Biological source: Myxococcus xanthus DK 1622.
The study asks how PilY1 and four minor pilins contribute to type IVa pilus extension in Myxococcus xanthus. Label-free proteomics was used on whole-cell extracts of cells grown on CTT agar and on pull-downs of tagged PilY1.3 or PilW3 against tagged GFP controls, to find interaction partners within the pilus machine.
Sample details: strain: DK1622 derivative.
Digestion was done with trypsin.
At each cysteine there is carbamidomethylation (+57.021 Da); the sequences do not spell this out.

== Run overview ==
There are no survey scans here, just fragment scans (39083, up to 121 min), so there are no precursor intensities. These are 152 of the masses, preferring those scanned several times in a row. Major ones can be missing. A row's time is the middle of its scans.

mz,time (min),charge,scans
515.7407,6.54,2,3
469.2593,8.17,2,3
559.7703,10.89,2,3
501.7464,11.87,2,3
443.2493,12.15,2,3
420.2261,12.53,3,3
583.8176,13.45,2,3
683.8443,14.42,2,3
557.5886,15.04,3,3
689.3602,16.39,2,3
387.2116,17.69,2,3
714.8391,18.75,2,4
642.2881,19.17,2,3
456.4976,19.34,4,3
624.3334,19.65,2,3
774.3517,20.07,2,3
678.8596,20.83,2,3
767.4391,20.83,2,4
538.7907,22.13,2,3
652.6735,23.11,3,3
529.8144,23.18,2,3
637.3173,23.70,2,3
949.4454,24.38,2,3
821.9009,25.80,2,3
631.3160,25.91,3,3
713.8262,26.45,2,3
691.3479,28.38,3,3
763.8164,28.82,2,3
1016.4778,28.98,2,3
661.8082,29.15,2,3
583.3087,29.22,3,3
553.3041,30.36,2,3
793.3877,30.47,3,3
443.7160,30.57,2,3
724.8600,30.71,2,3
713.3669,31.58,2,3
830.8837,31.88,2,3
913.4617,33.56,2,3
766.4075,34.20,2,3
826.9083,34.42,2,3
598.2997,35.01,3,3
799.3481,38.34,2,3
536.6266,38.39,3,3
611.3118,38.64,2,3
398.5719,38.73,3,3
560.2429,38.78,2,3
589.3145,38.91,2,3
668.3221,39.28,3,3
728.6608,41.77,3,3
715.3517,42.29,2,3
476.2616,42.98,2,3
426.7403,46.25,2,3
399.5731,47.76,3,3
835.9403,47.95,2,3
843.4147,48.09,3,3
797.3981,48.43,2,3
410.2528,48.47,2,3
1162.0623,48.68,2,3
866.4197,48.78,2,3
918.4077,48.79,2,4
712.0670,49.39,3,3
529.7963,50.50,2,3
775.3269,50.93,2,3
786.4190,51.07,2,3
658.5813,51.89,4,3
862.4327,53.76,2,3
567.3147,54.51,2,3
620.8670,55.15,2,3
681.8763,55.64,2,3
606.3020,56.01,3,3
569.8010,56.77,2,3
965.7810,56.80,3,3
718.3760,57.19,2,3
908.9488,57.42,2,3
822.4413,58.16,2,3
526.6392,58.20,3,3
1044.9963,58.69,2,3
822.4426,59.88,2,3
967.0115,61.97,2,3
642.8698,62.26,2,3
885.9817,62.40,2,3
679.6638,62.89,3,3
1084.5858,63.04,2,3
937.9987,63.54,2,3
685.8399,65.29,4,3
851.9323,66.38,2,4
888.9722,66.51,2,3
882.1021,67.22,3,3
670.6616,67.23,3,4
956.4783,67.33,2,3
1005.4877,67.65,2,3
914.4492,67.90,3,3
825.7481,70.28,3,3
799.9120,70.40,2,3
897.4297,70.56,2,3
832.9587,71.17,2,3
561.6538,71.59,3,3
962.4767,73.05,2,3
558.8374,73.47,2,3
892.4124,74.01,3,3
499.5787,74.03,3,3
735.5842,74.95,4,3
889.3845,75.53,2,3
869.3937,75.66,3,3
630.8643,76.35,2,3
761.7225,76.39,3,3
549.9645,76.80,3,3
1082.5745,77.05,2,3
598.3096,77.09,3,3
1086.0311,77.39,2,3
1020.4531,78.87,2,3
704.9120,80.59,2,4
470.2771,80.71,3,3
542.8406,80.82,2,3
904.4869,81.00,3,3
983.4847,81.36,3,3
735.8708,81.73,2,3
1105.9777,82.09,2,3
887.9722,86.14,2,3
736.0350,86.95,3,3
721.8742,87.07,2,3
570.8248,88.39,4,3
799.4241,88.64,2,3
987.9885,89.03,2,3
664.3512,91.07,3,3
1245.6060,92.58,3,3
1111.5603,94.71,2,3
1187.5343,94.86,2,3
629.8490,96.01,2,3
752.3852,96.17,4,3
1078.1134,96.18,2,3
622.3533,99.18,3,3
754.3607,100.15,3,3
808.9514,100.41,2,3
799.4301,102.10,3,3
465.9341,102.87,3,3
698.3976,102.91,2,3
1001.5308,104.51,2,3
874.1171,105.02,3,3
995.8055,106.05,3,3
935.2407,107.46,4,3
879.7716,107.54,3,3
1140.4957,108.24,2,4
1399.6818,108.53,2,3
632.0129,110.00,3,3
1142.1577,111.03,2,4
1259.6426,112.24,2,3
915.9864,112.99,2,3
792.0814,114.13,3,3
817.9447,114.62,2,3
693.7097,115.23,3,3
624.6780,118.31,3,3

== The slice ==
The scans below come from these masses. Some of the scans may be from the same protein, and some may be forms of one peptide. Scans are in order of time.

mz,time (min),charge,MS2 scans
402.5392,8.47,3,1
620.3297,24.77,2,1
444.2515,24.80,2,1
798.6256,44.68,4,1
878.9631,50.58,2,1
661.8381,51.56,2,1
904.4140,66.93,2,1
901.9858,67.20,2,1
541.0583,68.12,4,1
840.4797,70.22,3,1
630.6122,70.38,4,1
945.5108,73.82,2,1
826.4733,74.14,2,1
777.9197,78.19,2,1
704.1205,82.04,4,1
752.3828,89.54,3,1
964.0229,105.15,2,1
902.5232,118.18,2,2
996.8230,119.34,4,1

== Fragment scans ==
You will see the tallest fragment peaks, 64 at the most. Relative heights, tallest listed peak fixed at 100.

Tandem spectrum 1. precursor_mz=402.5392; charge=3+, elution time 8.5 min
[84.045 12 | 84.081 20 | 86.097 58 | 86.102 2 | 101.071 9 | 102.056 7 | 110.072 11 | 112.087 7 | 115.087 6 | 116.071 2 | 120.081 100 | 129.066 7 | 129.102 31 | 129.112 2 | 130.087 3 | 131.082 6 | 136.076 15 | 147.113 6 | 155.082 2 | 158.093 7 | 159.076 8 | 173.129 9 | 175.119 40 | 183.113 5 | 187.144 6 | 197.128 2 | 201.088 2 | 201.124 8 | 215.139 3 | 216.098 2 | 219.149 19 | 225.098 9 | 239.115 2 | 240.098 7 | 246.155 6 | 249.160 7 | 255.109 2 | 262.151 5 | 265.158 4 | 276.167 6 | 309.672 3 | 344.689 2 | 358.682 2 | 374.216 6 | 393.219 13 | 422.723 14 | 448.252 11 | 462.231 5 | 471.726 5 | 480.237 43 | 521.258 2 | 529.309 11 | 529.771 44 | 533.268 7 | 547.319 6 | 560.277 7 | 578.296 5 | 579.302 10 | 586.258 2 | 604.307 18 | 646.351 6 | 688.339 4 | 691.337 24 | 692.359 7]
Marked peaks: y1 +R at 175.12 | y2 +A at 246.16 | y3 +Q at 374.22 | y5 +GE at 560.28 | y7 +GA at 688.34 | y8^2+ +R at 422.72 | y9^2+ +D at 480.24 | y10^2+ +V at 529.77 | y1-NH3 at 158.09 | y10-NH3^2+ at 521.26 | b9-H2O^2+ at 471.73 | a2 at 219.15 | int. GA at 129.07 | immonium E-H2O at 84.05 | immonium Q at 101.07 | immonium E at 102.06 | immonium R-NH3 at 112.09 | immonium F at 120.08
Putative IDs:
- FVDRGAGEQAR [0.99]

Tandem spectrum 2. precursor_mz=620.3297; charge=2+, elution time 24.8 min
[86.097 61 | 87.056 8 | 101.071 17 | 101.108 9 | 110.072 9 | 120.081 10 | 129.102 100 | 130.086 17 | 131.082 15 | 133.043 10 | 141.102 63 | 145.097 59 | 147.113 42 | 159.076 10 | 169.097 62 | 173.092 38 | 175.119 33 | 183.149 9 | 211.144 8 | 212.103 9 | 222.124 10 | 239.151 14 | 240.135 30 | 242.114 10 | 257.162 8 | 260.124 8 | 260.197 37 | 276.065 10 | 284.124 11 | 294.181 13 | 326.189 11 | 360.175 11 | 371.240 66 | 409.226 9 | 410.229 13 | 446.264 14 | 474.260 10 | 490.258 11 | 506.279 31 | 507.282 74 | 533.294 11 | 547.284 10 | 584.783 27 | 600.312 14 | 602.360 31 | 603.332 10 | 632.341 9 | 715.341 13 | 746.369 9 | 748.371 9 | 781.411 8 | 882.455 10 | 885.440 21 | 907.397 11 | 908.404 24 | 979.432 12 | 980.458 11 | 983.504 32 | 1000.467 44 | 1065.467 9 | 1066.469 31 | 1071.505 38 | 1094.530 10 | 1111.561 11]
Marked peaks: y1 +K at 147.11 | y2 +L at 260.20 | y4 +AD at 446.26 | y5 +S at 533.29 | y7 +TF at 781.41 | y8 +T at 882.46 | y9 +T at 983.50 | y10 +Q at 1111.56 | b2 +KQ at 257.16 | b9 at 980.46 | b10^2+ +L at 547.28 | y1-H2O at 129.10 | y1-NH3 at 130.09 | y10-NH3 at 1094.53 | b2-H2O at 239.15 | b2-NH3 at 240.14 | a1 at 101.11 | immonium L/I at 86.10 | immonium Q at 101.07 | immonium F at 120.08
Putative IDs:
- KQTTTFSADLK [0.90]

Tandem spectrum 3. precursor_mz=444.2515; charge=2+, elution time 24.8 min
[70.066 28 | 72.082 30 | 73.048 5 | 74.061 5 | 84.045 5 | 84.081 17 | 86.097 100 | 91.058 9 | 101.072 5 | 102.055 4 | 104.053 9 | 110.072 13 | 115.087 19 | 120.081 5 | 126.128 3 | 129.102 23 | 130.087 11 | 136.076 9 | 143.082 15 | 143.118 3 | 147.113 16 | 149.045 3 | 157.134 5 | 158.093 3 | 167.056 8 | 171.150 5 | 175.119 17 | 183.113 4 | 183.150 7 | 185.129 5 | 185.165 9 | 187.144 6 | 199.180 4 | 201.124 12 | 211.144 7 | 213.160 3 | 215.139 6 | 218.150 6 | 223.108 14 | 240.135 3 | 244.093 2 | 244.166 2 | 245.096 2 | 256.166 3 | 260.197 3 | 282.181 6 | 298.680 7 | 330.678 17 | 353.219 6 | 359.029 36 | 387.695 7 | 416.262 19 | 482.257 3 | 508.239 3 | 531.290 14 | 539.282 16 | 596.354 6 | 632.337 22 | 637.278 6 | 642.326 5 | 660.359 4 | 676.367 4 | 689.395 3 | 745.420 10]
Marked peaks: y1 +R at 175.12 | y4 +GAI at 416.26 | y5 +D at 531.29 | y6 +T at 632.34 | y7 +L at 745.42 | b2 +AA at 143.08 | b3 +L at 256.17 | y1-NH3 at 158.09 | a2 at 115.09 | int. DGA at 244.09 | immonium T at 74.06 | immonium L/I at 86.10
Putative IDs:
- AALTDGAIR [0.99]

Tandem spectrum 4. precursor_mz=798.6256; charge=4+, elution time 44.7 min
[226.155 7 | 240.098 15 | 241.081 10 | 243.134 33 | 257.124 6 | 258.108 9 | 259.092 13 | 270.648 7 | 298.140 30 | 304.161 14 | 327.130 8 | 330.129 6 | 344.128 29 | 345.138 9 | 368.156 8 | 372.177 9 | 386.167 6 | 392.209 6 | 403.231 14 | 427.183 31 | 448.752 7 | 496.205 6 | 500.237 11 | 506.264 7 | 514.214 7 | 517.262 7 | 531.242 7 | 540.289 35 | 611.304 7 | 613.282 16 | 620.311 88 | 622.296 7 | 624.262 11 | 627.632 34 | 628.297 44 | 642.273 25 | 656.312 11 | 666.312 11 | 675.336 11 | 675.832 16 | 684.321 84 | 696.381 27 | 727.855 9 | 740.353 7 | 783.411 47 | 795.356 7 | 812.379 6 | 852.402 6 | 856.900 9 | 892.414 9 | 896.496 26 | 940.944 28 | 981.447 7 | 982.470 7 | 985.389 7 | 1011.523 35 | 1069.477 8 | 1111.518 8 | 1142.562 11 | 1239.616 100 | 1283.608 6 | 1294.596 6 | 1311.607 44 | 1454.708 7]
Marked peaks: y2 +ER at 304.16 | y3 +V at 403.23 | y4 +H at 540.29 | y4^2+ at 270.65 | y6 +GV at 696.38 | y7 +S at 783.41 | y7^2+ at 392.21 | y8 +L at 896.50 | y8^2+ at 448.75 | y9 +D at 1011.52 | y9^2+ at 506.26 | y10 +M at 1142.56 | y11 +P at 1239.62 | y11^2+ at 620.31 | y13 +SQ at 1454.71 | y13^2+ at 727.86 | y15^2+ +EE at 856.90 | y16^2+ +A at 892.41 | y17^2+ +P at 940.94 | y17^3+ at 627.63 | b2 +LE at 243.13 | b3 +E at 372.18 | b4 +Q at 500.24 | b5 +Q at 628.30 | b9 at 1111.52 | b11 +EA at 1311.61 | b11^2+ at 656.31 | b13^2+ +PA at 740.35 | y11-H2O^2+ at 611.30 | y12-H2O^2+ at 675.34 | y12-NH3^2+ at 675.83 | a11 at 1283.61 | int. PK at 226.16 | int. EQ-H2O at 240.10 | int. EE-H2O at 241.08 | int. QQ at 257.12 | int. EQ at 258.11 | int. EE at 259.09 | int. EAP at 298.14 | int. ESQ-H2O at 327.13 | int. EEA at 330.13 | int. PMD at 344.13 | int. ESQ at 345.14 | int. EQQ-H2O at 368.16 | int. EQQ at 386.17 | int. EEAP at 427.18 | int. PAEES at 514.21 | int. PKEEE at 613.28 | int. PAEESQ at 642.27 | int. PKEEEA at 684.32
Putative IDs:
- LEEQQPKEEEAPAEESQPMDLSGVHVER [0.99]

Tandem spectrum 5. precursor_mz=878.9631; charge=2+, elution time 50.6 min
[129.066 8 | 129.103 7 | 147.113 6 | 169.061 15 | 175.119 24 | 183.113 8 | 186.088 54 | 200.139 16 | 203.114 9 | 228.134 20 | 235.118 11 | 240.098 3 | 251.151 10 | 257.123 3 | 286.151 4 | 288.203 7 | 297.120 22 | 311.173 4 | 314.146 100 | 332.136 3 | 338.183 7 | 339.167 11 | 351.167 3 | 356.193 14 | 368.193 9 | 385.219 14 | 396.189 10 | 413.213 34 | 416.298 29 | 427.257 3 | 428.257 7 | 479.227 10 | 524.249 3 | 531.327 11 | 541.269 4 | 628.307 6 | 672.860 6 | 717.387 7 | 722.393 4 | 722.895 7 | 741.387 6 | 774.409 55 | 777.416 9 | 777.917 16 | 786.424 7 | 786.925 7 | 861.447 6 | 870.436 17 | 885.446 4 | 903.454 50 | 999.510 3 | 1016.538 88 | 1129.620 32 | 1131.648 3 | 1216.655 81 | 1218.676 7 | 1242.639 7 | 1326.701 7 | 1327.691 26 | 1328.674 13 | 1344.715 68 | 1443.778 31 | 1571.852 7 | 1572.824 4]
Marked peaks: y1 +R at 175.12 | y2 +L at 288.20 | y3 +K at 416.30 | y4 +D at 531.33 | y6 +GE at 717.39 | y7 +G at 774.41 | y8 +E at 903.45 | y9 +I at 1016.54 | y10 +I at 1129.62 | y11 +S at 1216.66 | y12 +Q at 1344.72 | y12^2+ at 672.86 | y13 +V at 1443.78 | y13^2+ at 722.39 | y14 +Q at 1571.85 | y14^2+ at 786.42 | b2 +GQ at 186.09 | b3 +Q at 314.15 | b4 +V at 413.21 | b5 +Q at 541.27 | b6 +S at 628.31 | b7 +I at 741.39 | y8-H2O at 885.45 | y9-NH3 at 999.51 | y12-H2O at 1326.70 | y12-NH3 at 1327.69 | y14-H2O^2+ at 777.42 | y14-NH3^2+ at 777.92 | b2-NH3 at 169.06 | b3-NH3 at 297.12 | b4-NH3 at 396.19 | b5-NH3 at 524.25 | a3 at 286.15 | a4 at 385.22 | int. QV-CO at 200.14 | int. QV at 228.13 | int. QQ at 257.12 | int. QQV at 356.19 | y14^2+ 13C at 786.93
Putative IDs:
- GQQVQSIIEGGEDKLR [0.99]

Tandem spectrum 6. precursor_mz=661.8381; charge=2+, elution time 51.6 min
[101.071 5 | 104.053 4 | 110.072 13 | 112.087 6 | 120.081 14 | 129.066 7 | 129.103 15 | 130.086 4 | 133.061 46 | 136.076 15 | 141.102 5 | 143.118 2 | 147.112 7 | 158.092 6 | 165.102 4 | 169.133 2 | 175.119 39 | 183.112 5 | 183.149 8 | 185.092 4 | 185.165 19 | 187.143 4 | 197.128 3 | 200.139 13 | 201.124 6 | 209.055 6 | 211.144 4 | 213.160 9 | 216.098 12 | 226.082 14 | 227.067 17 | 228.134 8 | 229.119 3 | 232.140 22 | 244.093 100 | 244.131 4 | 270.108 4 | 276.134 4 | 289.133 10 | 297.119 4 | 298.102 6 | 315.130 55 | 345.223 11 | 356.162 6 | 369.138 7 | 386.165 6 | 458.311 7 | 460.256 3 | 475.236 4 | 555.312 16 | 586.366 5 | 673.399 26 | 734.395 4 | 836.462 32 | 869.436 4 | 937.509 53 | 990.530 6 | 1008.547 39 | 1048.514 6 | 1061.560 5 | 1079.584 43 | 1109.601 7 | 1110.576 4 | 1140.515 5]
Marked peaks: y1 +R at 175.12 | y2 +G at 232.14 | y3 +L at 345.22 | y4 +L at 458.31 | y5 +Q at 586.37 | y6 +S at 673.40 | y7 +Y at 836.46 | y8 +T at 937.51 | y9 +A at 1008.55 | y10 +A at 1079.58 | b2 +DQ at 244.09 | b3 +A at 315.13 | b4 +A at 386.17 | y1-NH3 at 158.09 | y8-H2O^2+ at 460.26 | y9-H2O at 990.53 | b2-H2O at 226.08 | b2-NH3 at 227.07 | b3-H2O at 297.12 | b3-NH3 at 298.10 | b4-NH3 at 369.14 | a2 at 216.10 | int. AAT at 244.13 | immonium Q at 101.07 | immonium R-NH3 at 112.09 | immonium Y at 136.08
Putative IDs:
- DQAATYSQLLGR [0.99]

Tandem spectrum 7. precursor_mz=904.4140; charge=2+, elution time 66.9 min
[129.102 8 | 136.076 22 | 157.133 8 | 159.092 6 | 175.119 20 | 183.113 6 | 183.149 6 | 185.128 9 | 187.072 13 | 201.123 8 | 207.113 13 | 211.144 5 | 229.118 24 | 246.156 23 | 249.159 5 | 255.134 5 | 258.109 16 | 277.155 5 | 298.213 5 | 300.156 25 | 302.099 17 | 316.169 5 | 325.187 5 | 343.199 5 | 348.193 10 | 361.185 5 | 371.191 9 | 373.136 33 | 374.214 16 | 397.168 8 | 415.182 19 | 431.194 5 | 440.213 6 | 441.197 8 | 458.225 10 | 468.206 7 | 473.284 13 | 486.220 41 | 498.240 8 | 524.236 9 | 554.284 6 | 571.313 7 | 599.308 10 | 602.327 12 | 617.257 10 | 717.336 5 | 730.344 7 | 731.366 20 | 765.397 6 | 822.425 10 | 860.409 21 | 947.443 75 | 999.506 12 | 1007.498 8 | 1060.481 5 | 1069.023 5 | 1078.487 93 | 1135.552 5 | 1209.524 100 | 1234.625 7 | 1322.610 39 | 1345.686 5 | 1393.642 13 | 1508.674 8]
Marked peaks: y1 +R at 175.12 | y2 +A at 246.16 | y3 +Q at 374.21 | y4 +V at 473.28 | y5 +E at 602.33 | y6 +E at 731.37 | y7 +E at 860.41 | y8 +S at 947.44 | y9 +M at 1078.49 | y10 +M at 1209.52 | y11 +L at 1322.61 | y12 +A at 1393.64 | y13 +D at 1508.67 | b2 +LD at 229.12 | b3 +A at 300.16 | b4 +D at 415.18 | b5 +A at 486.22 | b6 +L at 599.31 | b7 +M at 730.34 | y9-H2O at 1060.48 | b4-H2O at 397.17 | b5-H2O at 468.21 | a2 at 201.12 | a5 at 458.23 | int. AL-CO at 157.13 | int. AL at 185.13 | int. DA at 187.07 | int. ADA at 258.11 | int. DAD at 302.10 | int. ALM at 316.17 | int. ADAL at 371.19 | int. DADA at 373.14 | int. DALM at 431.19
Putative IDs:
- LDADALMMSEEEVQAR [0.99]

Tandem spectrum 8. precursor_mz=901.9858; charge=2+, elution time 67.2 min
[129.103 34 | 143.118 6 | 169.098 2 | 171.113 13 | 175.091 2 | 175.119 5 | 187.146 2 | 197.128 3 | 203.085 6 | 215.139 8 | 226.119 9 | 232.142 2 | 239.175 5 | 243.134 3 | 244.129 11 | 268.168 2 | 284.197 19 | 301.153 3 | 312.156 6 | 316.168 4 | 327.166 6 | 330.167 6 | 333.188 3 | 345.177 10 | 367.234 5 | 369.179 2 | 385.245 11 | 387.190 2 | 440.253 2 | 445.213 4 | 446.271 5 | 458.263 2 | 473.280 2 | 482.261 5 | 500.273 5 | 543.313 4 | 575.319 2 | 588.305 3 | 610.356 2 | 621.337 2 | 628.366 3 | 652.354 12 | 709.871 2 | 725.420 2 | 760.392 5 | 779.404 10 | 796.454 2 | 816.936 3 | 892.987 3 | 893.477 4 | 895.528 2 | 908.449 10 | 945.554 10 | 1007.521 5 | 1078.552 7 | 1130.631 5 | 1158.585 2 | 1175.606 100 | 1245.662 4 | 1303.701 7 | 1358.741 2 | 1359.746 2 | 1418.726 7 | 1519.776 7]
Marked peaks: y1 +R at 175.12 | y2 +G at 232.14 | y3 +T at 333.19 | y4 +L at 446.27 | y5 +E at 575.32 | y7 +GF at 779.40 | y8 +E at 908.45 | y9 +V at 1007.52 | y10 +A at 1078.55 | y11 +P at 1175.61 | y11^2+ at 588.31 | y12 +K at 1303.70 | y12^2+ at 652.35 | y13 +D at 1418.73 | y13^2+ at 709.87 | y14 +T at 1519.78 | y14^2+ at 760.39 | y15^2+ +L at 816.94 | b2 +GL at 171.11 | b3 +L at 284.20 | b4 +T at 385.25 | b5 +D at 500.27 | b6 +K at 628.37 | b7 +P at 725.42 | b8 +A at 796.45 | b9 +V at 895.53 | y11-NH3 at 1158.59 | b4-H2O at 367.23 | b5-H2O at 482.26 | b6-H2O at 610.36 | a2 at 143.12 | precursor-H2O^2+ at 892.99 | precursor-NH3^2+ at 893.48 | int. PA at 169.10 | int. LT-CO at 187.15 | int. LT-H2O at 197.13 | int. LT at 215.14 | int. EL at 243.13 | int. DK at 244.13 | int. PAV at 268.17 | int. LTD-H2O at 312.16 | int. TDK-H2O at 327.17 | int. LTD at 330.17 | int. TDK at 345.18 | int. LTDK at 458.26
Putative IDs:
- GLLTDKPAVEGFELTGR [0.99]

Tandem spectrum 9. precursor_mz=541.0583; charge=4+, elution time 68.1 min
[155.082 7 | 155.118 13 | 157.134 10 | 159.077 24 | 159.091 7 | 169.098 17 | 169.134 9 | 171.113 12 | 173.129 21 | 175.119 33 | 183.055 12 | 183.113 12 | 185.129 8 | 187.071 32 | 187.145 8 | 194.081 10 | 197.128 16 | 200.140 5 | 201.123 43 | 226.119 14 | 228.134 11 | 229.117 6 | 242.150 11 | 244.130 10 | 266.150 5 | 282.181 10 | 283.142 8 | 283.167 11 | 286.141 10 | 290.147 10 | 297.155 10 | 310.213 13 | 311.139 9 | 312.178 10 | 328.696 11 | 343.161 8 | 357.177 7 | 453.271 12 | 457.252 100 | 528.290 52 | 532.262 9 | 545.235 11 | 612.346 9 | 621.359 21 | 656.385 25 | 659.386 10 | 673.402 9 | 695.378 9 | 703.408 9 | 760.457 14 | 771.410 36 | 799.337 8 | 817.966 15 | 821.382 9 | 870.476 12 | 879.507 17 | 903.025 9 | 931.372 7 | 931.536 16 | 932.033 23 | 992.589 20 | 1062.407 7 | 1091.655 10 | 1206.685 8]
Marked peaks: y1 +R at 175.12 | y4 +PGQ at 457.25 | y5 +A at 528.29 | y6 +K at 656.39 | y6^2+ at 328.70 | y7 +D at 771.41 | y8 +V at 870.48 | y14^2+ at 760.46 | y15^2+ +D at 817.97 | y17^2+ +GI at 903.03 | y18^2+ +G at 931.54 | y18^3+ at 621.36 | b2 +AD at 187.07 | b4 +LG at 357.18 | a2 at 159.08 | int. PG at 155.08 | int. AP at 169.10 | int. LG at 171.11 | int. KA at 200.14 | int. DL-CO at 201.12 | int. APG at 226.12 | int. LGG at 228.13 | int. DL at 229.12 | int. DK at 244.13 | int. PGQ at 283.14 | int. DLG at 286.14 | int. DLGG at 343.16 | y18^2+ 13C at 932.03
Putative IDs:
- ADLGGIDLRPGLLVDKAPGQR [0.99]

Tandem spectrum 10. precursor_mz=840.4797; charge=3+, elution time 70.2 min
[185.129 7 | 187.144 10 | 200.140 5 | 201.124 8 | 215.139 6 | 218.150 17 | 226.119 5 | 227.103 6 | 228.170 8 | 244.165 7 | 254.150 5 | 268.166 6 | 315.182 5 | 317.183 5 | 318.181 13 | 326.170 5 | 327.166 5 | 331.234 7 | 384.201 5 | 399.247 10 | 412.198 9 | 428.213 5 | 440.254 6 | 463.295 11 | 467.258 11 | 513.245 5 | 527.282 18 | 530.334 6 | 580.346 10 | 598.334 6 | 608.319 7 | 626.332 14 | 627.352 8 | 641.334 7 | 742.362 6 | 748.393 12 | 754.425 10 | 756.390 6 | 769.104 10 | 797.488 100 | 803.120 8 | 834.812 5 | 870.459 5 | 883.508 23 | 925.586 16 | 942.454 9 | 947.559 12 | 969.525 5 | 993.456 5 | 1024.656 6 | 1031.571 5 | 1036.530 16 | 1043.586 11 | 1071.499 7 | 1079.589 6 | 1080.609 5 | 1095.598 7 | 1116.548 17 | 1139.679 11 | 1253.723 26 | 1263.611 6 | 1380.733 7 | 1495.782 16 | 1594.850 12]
Marked peaks: y2 +AK at 218.15 | y3 +I at 331.23 | y5 +AQ at 530.33 | y8 +PAV at 797.49 | y8^2+ at 399.25 | y9 +K at 925.59 | y9^2+ at 463.30 | y10 +V at 1024.66 | y11 +D at 1139.68 | y17^2+ at 883.51 | y18^2+ +K at 947.56 | y22^3+ at 769.10 | b2 +LT at 215.14 | b5 +GPA at 440.25 | b6 +W at 626.33 | b7 +K at 754.43 | b10 +PEV at 1079.59 | b14 at 1495.78 | b14^2+ at 748.39 | b15 +V at 1594.85 | y2-H2O at 200.14 | y2-NH3 at 201.12 | b3-H2O at 254.15 | b6-H2O at 608.32 | a2 at 187.14 | a3 at 244.17 | a6 at 598.33 | precursor-NH3^3+ at 834.81 | int. IA at 185.13 | int. GPA at 226.12 | int. PE at 227.10 | int. VK at 228.17 | int. PAV at 268.17 | int. WK at 315.18 | int. PEV at 326.17 | int. TGPA at 327.17 | int. GPAW at 412.20 | int. PAVAQI at 580.35
Putative IDs:
- LTGPAWKPEVTSLDVKPAVAQIAK [0.99]

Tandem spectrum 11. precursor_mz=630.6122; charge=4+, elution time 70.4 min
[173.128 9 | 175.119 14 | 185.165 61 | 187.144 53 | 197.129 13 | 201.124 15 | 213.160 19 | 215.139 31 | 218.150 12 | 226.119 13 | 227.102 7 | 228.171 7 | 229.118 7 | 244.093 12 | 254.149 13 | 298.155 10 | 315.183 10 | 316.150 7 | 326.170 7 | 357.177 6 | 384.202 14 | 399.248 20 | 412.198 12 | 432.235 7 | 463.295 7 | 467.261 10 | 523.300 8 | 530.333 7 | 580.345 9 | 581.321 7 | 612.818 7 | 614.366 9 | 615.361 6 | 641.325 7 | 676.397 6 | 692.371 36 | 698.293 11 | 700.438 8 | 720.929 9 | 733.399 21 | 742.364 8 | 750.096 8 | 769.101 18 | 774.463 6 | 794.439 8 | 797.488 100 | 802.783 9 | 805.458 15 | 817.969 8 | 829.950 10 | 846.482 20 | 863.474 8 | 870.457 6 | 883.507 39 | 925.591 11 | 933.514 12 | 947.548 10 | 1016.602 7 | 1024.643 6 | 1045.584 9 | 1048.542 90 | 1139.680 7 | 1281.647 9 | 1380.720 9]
Same neutral mass as scan 10, in a different charge state and at about the same time. The peaks in common include that scan's y8^2+, y9, y9^2+, y10, y11, y17^2+, y18^2+ and y22^3+.
Marked peaks: y2 +AK at 218.15 | y5 +AQI at 530.33 | y7 +AV at 700.44 | y8 +P at 797.49 | y8^2+ at 399.25 | y9 +K at 925.59 | y9^2+ at 463.30 | y10 +V at 1024.64 | y11 +D at 1139.68 | y14^2+ +TSL at 720.93 | y17^2+ +PEV at 883.51 | y18^2+ +K at 947.55 | y21^3+ +PAW at 750.10 | y22^3+ +G at 769.10 | y23^3+ +T at 802.78 | b2 +LT at 215.14 | y2-NH3 at 201.12 | b2-H2O at 197.13 | b3-H2O at 254.15 | a2 at 187.14 | int. GPA at 226.12 | int. PE at 227.10 | int. VK at 228.17 | int. EV at 229.12 | int. WK at 315.18 | int. SLD at 316.15 | int. PEV at 326.17 | int. GPAW at 412.20 | int. PAVAQ at 467.26 | int. PAVAQI at 580.35
Putative IDs:
- LTGPAWKPEVTSLDVKPAVAQIAK [0.99]
Apparently also in the isolation window: VIDGAIGAEFLR, charge 2, m/z 630.85; its peaks: y1 at 175.12 | b2 at 213.16 | y6 at 692.37 | y7 at 805.46 | y9 at 933.51 | y10 at 1048.54

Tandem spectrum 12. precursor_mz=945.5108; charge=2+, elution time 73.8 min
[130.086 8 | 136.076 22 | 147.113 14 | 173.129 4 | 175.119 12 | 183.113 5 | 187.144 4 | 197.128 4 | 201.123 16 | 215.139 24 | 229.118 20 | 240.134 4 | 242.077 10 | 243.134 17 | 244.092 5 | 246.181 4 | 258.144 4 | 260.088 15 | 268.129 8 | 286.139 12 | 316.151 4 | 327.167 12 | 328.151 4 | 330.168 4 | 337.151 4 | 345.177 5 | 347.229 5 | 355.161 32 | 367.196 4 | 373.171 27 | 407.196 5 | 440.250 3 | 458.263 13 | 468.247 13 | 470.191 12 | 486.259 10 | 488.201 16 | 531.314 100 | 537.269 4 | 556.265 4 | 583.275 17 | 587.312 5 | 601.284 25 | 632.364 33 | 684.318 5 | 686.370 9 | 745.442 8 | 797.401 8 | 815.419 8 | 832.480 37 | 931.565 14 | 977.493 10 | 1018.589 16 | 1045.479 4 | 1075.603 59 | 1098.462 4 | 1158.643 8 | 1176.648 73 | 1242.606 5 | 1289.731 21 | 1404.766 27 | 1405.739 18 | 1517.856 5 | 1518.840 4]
Marked peaks: y1 +K at 147.11 | y2 +V at 246.18 | y3 +T at 347.23 | y5 +PS at 531.31 | y6 +T at 632.36 | y7 +L at 745.44 | y8 +S at 832.48 | y10 +SV at 1018.59 | y11 +G at 1075.60 | y12 +T at 1176.65 | y13 +L at 1289.73 | y14 +D at 1404.77 | y15 +L at 1517.86 | b2 +LD at 229.12 | b3 +G at 286.14 | b4 +S at 373.17 | b5 +L at 486.26 | b6 +D at 601.28 | b8 +LT at 815.42 | y1-NH3 at 130.09 | y12-H2O at 1158.64 | b3-H2O at 268.13 | b4-H2O at 355.16 | b5-H2O at 468.25 | b6-H2O at 583.28 | b8-H2O at 797.40 | a2 at 201.12 | a3 at 258.14 | a4 at 345.18 | a5 at 458.26 | int. LT-CO at 187.14 | int. LT-H2O at 197.13 | int. LT at 215.14 | int. DGS-H2O at 242.08 | int. DGS at 260.09 | int. SLD at 316.15 | int. DLT at 330.17
Putative IDs:
- LDGSLDLTGSVSLTPSTVK [0.99]

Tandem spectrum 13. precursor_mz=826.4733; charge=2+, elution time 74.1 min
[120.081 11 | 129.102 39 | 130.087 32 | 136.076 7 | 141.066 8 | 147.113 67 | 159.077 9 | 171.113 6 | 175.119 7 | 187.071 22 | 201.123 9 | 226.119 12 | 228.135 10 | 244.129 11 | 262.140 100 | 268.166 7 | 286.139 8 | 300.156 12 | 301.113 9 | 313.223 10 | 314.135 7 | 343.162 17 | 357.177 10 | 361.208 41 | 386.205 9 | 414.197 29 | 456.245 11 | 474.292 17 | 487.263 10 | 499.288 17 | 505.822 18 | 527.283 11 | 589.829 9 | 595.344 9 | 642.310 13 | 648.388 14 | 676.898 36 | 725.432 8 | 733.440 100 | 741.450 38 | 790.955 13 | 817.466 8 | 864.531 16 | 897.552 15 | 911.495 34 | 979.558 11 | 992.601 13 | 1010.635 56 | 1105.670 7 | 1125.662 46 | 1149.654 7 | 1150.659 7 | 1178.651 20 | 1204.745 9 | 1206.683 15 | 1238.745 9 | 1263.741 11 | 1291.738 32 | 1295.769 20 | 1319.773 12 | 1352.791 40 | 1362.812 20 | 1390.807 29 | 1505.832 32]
Compared with scan 9, this peptide measures about 509.27 Da lighter. The peaks in common include that scan's b2 and b4. Shifted by that mass, divided by the ion's charge: that scan's y6 to 147.11 (y1 here), y7 to 262.14 (y2 here), y8 to 361.21 (y3 here), y14^2+ to 505.82 (y9^2+ here), y17^2+ to 648.39 (y12^2+ here).
Marked peaks: y1 +K at 147.11 | y2 +D at 262.14 | y3 +V at 361.21 | y4 +L at 474.29 | y7 +PGL at 741.45 | y8 +R at 897.55 | y9 +L at 1010.64 | y9^2+ at 505.82 | y10 +D at 1125.66 | y11 +I at 1238.75 | y12 +G at 1295.77 | y12^2+ at 648.39 | y13 +G at 1352.79 | y13^2+ at 676.90 | y14^2+ +L at 733.44 | y15^2+ +D at 790.96 | b2 +AD at 187.07 | b3 +L at 300.16 | b4 +G at 357.18 | b5 +G at 414.20 | b6 +I at 527.28 | b7 +D at 642.31 | b9 +LR at 911.50 | b12 +PGL at 1178.65 | b12^2+ at 589.83 | b13 +L at 1291.74 | b14 +V at 1390.81 | b15 +D at 1505.83 | y1-H2O at 129.10 | y1-NH3 at 130.09 | y2-H2O at 244.13 | a2 at 159.08 | a5 at 386.21 | a6 at 499.29 | a12 at 1150.66 | a13 at 1263.74 | a14 at 1362.81 | precursor-H2O^2+ at 817.47 | int. LG at 171.11 | int. LGG at 228.14 | int. PGL at 268.17 | int. DLG at 286.14 | int. DLGG at 343.16 | int. PGLLVD at 595.34
Putative IDs:
- ADLGGIDLRPGLLVDK [0.99]

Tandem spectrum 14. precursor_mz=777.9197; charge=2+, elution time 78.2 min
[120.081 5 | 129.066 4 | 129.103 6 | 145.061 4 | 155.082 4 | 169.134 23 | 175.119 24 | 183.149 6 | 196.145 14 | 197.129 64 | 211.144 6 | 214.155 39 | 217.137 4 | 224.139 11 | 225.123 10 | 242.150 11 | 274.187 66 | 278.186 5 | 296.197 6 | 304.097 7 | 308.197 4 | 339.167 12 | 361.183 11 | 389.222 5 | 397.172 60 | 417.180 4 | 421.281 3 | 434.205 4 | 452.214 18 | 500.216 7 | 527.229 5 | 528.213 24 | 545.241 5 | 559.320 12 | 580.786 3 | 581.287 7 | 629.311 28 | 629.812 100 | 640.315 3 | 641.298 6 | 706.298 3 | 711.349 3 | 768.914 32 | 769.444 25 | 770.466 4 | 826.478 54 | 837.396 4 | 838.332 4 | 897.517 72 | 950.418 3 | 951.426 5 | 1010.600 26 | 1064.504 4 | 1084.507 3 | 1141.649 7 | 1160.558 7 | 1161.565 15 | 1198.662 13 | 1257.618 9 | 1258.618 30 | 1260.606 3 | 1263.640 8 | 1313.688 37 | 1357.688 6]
Marked peaks: y1 +R at 175.12 | y2 +V at 274.19 | y5 +GLD at 559.32 | y8 +GPI at 826.48 | y9 +A at 897.52 | y10 +I at 1010.60 | y11 +M at 1141.65 | y12 +G at 1198.66 | y13 +N(+0.98) at 1313.69 | b2 +QL at 242.15 | b5 +N(+0.98)GM at 545.24 | b2-H2O at 224.14 | b2-NH3 at 225.12 | b3-H2O at 339.17 | b4-NH3 at 397.17 | b5-H2O at 527.23 | b5-NH3 at 528.21 | b6-H2O at 640.32 | b6-NH3 at 641.30 | b7-H2O at 711.35 | b13-H2O at 1263.64 | a2 at 214.16 | precursor-H2O^2+ at 768.91 | int. AG at 129.07 | int. GP at 155.08 | int. PI-CO at 183.15 | int. PI at 211.14 | int. N(+0.98)GM at 304.10 | int. LN(+0.98)GM at 417.18
Putative IDs:
- QLN(+0.98)GMIAGPIGLDVR [0.99]

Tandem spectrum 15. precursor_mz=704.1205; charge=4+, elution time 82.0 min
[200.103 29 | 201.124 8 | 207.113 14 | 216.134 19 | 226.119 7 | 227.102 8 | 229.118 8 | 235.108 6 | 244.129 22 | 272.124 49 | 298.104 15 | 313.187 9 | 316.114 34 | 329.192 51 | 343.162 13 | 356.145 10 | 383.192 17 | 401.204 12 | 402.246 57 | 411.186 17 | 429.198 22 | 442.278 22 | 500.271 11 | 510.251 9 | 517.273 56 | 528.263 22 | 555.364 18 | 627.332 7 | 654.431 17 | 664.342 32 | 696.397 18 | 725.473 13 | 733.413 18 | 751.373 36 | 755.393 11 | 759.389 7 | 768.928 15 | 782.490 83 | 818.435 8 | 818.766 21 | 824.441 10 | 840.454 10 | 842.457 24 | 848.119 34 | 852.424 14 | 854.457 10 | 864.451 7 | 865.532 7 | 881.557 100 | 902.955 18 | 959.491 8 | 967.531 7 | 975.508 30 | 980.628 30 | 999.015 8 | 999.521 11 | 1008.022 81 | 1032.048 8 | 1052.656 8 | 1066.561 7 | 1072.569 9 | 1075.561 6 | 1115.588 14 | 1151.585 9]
Marked peaks: y4 at 402.25 | y5 +D at 517.27 | y6 +F at 664.34 | y7 +S at 751.37 | y8 +L at 864.45 | y14^2+ at 759.39 | y15^2+ +W at 852.42 | y16^2+ +T at 902.96 | y17^2+ +L at 959.49 | y18^2+ +P at 1008.02 | y20^2+ +SK at 1115.59 | y22^3+ +QL at 824.44 | y23^3+ +A at 848.12 | b3 +DGV at 272.12 | b4 +A at 343.16 | b18^2+ at 975.51 | b19^2+ +L at 1032.05 | b20^2+ +S at 1075.56 | y18-H2O^2+ at 999.02 | b20-H2O^2+ at 1066.56 | a3 at 244.13 | int. AQ at 200.10 | int. LS at 201.12 | int. SF-CO at 207.11 | int. SK at 216.13 | int. PE at 227.10 | int. SF at 235.11 | int. AQL at 313.19 | int. AELS at 401.20 | y18-H2O^2+ 13C at 999.52
Putative IDs:
- DGVAQLSKPLTWARPEAELSFDGGIR [0.99]
Apparently also in the isolation window: EADLVVGAVLIPGR, charge 2, m/z 704.91; its peaks: b3 at 316.11 | y3 at 329.19 | b4 at 429.20 | y4 at 442.28 | b5 at 528.26 | y5 at 555.36 | b6 at 627.33 | y6 at 654.43 | b8 at 755.39 | y8 at 782.49 | b9 at 854.46 | y9 at 881.56 | y10 at 980.63

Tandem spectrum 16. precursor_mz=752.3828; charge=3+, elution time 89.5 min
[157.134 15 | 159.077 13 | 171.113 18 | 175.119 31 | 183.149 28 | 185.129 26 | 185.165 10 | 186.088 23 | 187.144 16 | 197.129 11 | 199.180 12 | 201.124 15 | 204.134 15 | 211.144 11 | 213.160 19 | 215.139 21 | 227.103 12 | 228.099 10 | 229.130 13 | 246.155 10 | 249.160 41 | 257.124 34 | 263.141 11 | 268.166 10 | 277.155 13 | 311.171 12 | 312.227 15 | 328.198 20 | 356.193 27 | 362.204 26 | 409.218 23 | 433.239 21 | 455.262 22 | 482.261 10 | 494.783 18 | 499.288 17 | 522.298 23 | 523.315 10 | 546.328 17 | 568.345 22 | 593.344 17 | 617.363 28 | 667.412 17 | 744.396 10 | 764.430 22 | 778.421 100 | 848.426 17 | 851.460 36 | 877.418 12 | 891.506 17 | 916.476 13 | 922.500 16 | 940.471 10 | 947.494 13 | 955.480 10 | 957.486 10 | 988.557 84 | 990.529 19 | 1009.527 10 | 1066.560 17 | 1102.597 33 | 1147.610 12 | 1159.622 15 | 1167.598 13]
Marked peaks: y2 +GK at 204.13 | y4 +GT at 362.20 | y5 +A at 433.24 | y6 +L at 546.33 | y7 +A at 617.36 | y8 +F at 764.43 | y9 +S at 851.46 | y10 +A at 922.50 | y11 +S at 1009.53 | y12 +G at 1066.56 | y13 +T at 1167.60 | b2 +LT at 215.14 | b5 +ANV at 499.29 | b9 at 957.49 | b2-H2O at 197.13 | b3-H2O at 268.17 | b5-NH3 at 482.26 | b9-NH3 at 940.47 | a2 at 187.14
Putative IDs:
- LTANVLEDTMTGSASFALAGTGK [0.99]
Apparently also in the isolation window: GAGAVVLVVDSQGNPIGQALYAR, charge 3, m/z 752.41; its peaks: y1 at 175.12 | b3 at 186.09 | y2 at 246.16 | b4 at 257.12 | b5 at 356.19 | y3 at 409.22 | b6 at 455.26 | b7 at 568.35 | y5 at 593.34 | b8 at 667.41 | y7 at 778.42 | y8 at 891.51 | y9 at 988.56 | y10 at 1102.60 | y11 at 1159.62

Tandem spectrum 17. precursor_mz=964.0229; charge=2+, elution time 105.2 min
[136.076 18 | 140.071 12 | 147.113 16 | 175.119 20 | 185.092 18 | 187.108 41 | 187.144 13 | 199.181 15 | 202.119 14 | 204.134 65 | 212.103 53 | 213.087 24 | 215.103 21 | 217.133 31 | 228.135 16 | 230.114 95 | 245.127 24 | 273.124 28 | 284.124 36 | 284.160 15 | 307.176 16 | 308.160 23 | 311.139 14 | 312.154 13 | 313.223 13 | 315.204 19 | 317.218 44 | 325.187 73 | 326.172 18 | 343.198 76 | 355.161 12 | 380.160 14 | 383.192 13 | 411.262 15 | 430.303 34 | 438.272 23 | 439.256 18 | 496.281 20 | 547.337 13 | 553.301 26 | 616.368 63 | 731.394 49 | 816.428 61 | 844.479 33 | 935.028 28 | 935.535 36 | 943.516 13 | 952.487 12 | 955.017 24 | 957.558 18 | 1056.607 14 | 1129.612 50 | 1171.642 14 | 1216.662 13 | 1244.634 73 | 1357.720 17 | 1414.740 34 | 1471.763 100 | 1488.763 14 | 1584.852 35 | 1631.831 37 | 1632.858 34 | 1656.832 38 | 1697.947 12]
Marked peaks: y1 +K at 147.11 | y2 +G at 204.13 | y3 +L at 317.22 | y4 +L at 430.30 | y6 +GE at 616.37 | y7 +D at 731.39 | y8 +L at 844.48 | y9 +L at 957.56 | y11 +GD at 1129.61 | y12 +N(+0.98) at 1244.63 | y13 +I at 1357.72 | y14 +G at 1414.74 | y15 +G at 1471.76 | y16 +L at 1584.85 | y17 +L at 1697.95 | b2 +QT at 230.11 | b3 +L at 343.20 | y2-NH3 at 187.11 | b2-H2O at 212.10 | b2-NH3 at 213.09 | b3-H2O at 325.19 | b3-NH3 at 326.17 | b4-H2O at 438.27 | b4-NH3 at 439.26 | b5-NH3 at 496.28 | b6-NH3 at 553.30 | a2 at 202.12 | a3 at 315.20 | precursor-H2O^2+ at 955.02 | int. LGG at 228.14
Putative IDs:
- QTLLGGIN(+0.98)GDLLDGELLGK [0.99]

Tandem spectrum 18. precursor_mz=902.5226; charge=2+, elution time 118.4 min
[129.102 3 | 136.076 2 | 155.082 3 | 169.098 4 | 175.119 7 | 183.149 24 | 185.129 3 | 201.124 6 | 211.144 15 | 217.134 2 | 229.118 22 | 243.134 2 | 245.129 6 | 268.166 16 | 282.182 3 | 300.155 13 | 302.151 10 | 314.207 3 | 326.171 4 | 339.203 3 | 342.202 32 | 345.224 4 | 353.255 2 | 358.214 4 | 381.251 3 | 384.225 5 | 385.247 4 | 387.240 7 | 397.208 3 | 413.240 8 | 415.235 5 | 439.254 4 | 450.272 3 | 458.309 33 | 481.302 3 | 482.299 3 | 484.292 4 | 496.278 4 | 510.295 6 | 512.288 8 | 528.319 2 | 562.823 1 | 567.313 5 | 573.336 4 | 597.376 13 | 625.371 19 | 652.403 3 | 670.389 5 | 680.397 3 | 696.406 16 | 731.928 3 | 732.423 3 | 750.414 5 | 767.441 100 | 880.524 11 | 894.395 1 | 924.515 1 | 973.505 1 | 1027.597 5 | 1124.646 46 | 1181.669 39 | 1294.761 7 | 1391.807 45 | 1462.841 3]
Marked peaks: y1 +R at 175.12 | y3 +GL at 345.22 | y4 +I at 458.31 | y5 +D at 573.34 | y6 +P at 670.39 | y7 +P at 767.44 | y8 +L at 880.52 | y9 +F at 1027.60 | y10 +P at 1124.65 | y10^2+ at 562.82 | y11 +G at 1181.67 | y12 +L at 1294.76 | y13 +P at 1391.81 | y13^2+ at 696.41 | y14 +A at 1462.84 | y14^2+ at 731.93 | b2 +ID at 229.12 | b3 +L at 342.20 | b4 +A at 413.24 | b5 +P at 510.30 | b7 +LG at 680.40 | b9 +PF at 924.52 | y7-NH3 at 750.41 | a2 at 201.12 | a3 at 314.21 | a4 at 385.25 | a5 at 482.30 | a7 at 652.40 | int. GP at 155.08 | int. AP at 169.10 | int. PL-CO at 183.15 | int. LA at 185.13 | int. PL at 211.14 | int. PF-CO at 217.13 | int. PF at 245.13 | int. PLG at 268.17 | int. LAP at 282.18 | int. DLA at 300.16 | int. GPF at 302.15 | int. PDI at 326.17 | int. APLG at 339.20 | int. PFL at 358.21 | int. DLAP at 397.21 | int. LGPF at 415.24 | int. PDIGL at 496.28 | int. PLGPF at 512.29 | int. PLGPFL at 625.37
Putative IDs:
- IDLAPLGPFLPPDIGLR [0.99]

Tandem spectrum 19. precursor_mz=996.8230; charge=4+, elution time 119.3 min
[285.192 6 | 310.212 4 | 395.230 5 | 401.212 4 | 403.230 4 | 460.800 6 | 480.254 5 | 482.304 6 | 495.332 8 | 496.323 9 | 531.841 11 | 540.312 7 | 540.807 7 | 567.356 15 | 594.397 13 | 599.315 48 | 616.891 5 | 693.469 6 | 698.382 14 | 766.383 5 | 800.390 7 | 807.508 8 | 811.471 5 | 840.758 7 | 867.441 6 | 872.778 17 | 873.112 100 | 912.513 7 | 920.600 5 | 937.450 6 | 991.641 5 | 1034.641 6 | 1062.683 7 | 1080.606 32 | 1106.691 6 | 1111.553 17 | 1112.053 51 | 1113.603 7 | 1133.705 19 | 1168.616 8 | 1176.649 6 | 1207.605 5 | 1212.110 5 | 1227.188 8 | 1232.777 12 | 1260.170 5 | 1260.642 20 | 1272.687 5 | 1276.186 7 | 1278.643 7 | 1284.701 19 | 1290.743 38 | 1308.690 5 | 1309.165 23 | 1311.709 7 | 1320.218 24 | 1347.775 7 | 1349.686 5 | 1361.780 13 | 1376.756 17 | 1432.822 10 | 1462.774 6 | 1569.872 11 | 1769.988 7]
Marked peaks: y3 +PER at 401.21 | y5 +PT at 599.32 | y6 +V at 698.38 | y7 +L at 811.47 | y8 +T at 912.51 | y10 +PA at 1080.61 | y10^2+ at 540.81 | y12 +PL at 1290.74 | y13 +A at 1361.78 | y14 +A at 1432.82 | y15 +H at 1569.87 | y17 +SL at 1769.99 | y22^2+ at 1176.65 | y23^2+ +T at 1227.19 | y24^2+ +D at 1284.70 | y25^2+ +A at 1320.22 | y26^2+ +L at 1376.76 | b3 +VGK at 285.19 | b5 +PL at 495.33 | b6 +V at 594.40 | b7 +V at 693.47 | b8 +N at 807.51 | b9 +L at 920.60 | b9^2+ at 460.80 | b10 +A at 991.64 | b10^2+ at 496.32 | b11 +A at 1062.68 | b11^2+ at 531.84 | b12 +A at 1133.71 | b12^2+ at 567.36 | b13 +V at 1232.78 | b13^2+ at 616.89 | b27^2+ at 1347.78 | y24-NH3^2+ at 1276.19 | y25-NH3^2+ at 1311.71 | int. PLV at 310.21 | int. VPTP at 395.23
Putative IDs:
- VGKPLVVNLAAAVLADTQNLQVSLHAAPLPATLVPTPER [0.99]

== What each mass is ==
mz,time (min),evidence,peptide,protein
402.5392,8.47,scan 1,FVDRGAGEQAR,AsmA family protein (Q1DFV8)
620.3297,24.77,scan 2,KQTTTFSADLK,AsmA family protein (Q1DFV8)
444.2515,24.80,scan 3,AALTDGAIR,AsmA family protein (Q1DFV8)
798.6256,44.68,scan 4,LEEQQPKEEEAPAEESQPMDLSGVHVER,AsmA family protein (Q1DFV8)
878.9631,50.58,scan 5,GQQVQSIIEGGEDKLR,AsmA family protein (Q1DFV8)
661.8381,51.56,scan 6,DQAATYSQLLGR,AsmA family protein (Q1DFV8)
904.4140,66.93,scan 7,LDADALMMSEEEVQAR,AsmA family protein (Q1DFV8)
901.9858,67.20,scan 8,GLLTDKPAVEGFELTGR,AsmA family protein (Q1DFV8)
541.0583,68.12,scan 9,ADLGGIDLRPGLLVDKAPGQR,AsmA family protein (Q1DFV8)
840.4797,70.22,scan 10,LTGPAWKPEVTSLDVKPAVAQIAK,AsmA family protein (Q1DFV8)
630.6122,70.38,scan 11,LTGPAWKPEVTSLDVKPAVAQIAK,AsmA family protein (Q1DFV8)
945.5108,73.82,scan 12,LDGSLDLTGSVSLTPSTVK,AsmA family protein (Q1DFV8)
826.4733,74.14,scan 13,ADLGGIDLRPGLLVDK,AsmA family protein (Q1DFV8)
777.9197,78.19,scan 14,QLN(+0.98)GMIAGPIGLDVR,AsmA family protein (Q1DFV8)
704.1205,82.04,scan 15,DGVAQLSKPLTWARPEAELSFDGGIR,AsmA family protein (Q1DFV8)
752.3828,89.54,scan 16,LTANVLEDTMTGSASFALAGTGK,AsmA family protein (Q1DFV8)
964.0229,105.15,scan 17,QTLLGGIN(+0.98)GDLLDGELLGK,AsmA family protein (Q1DFV8)
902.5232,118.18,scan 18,IDLAPLGPFLPPDIGLR,AsmA family protein (Q1DFV8)
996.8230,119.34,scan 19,VGKPLVVNLAAAVLADTQNLQVSLHAAPLPATLVPTPER,AsmA family protein (Q1DFV8)

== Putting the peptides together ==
- Scans 1, 2, 3, 4, 5, 6, 7, 8, 9, 10, 11, 12, 13, 14, 15, 16, 17, 18 and 19: 18 peptides of AsmA family protein (MXAN_0182, Q1DFV8). These scans cover residues 44-55, 143-190, 206-244, 252-268, 352-368, 385-399, 456-476, 500-533, 537-552, 681-699, 740-784, 803-826 and 842-857 of its 900 residues.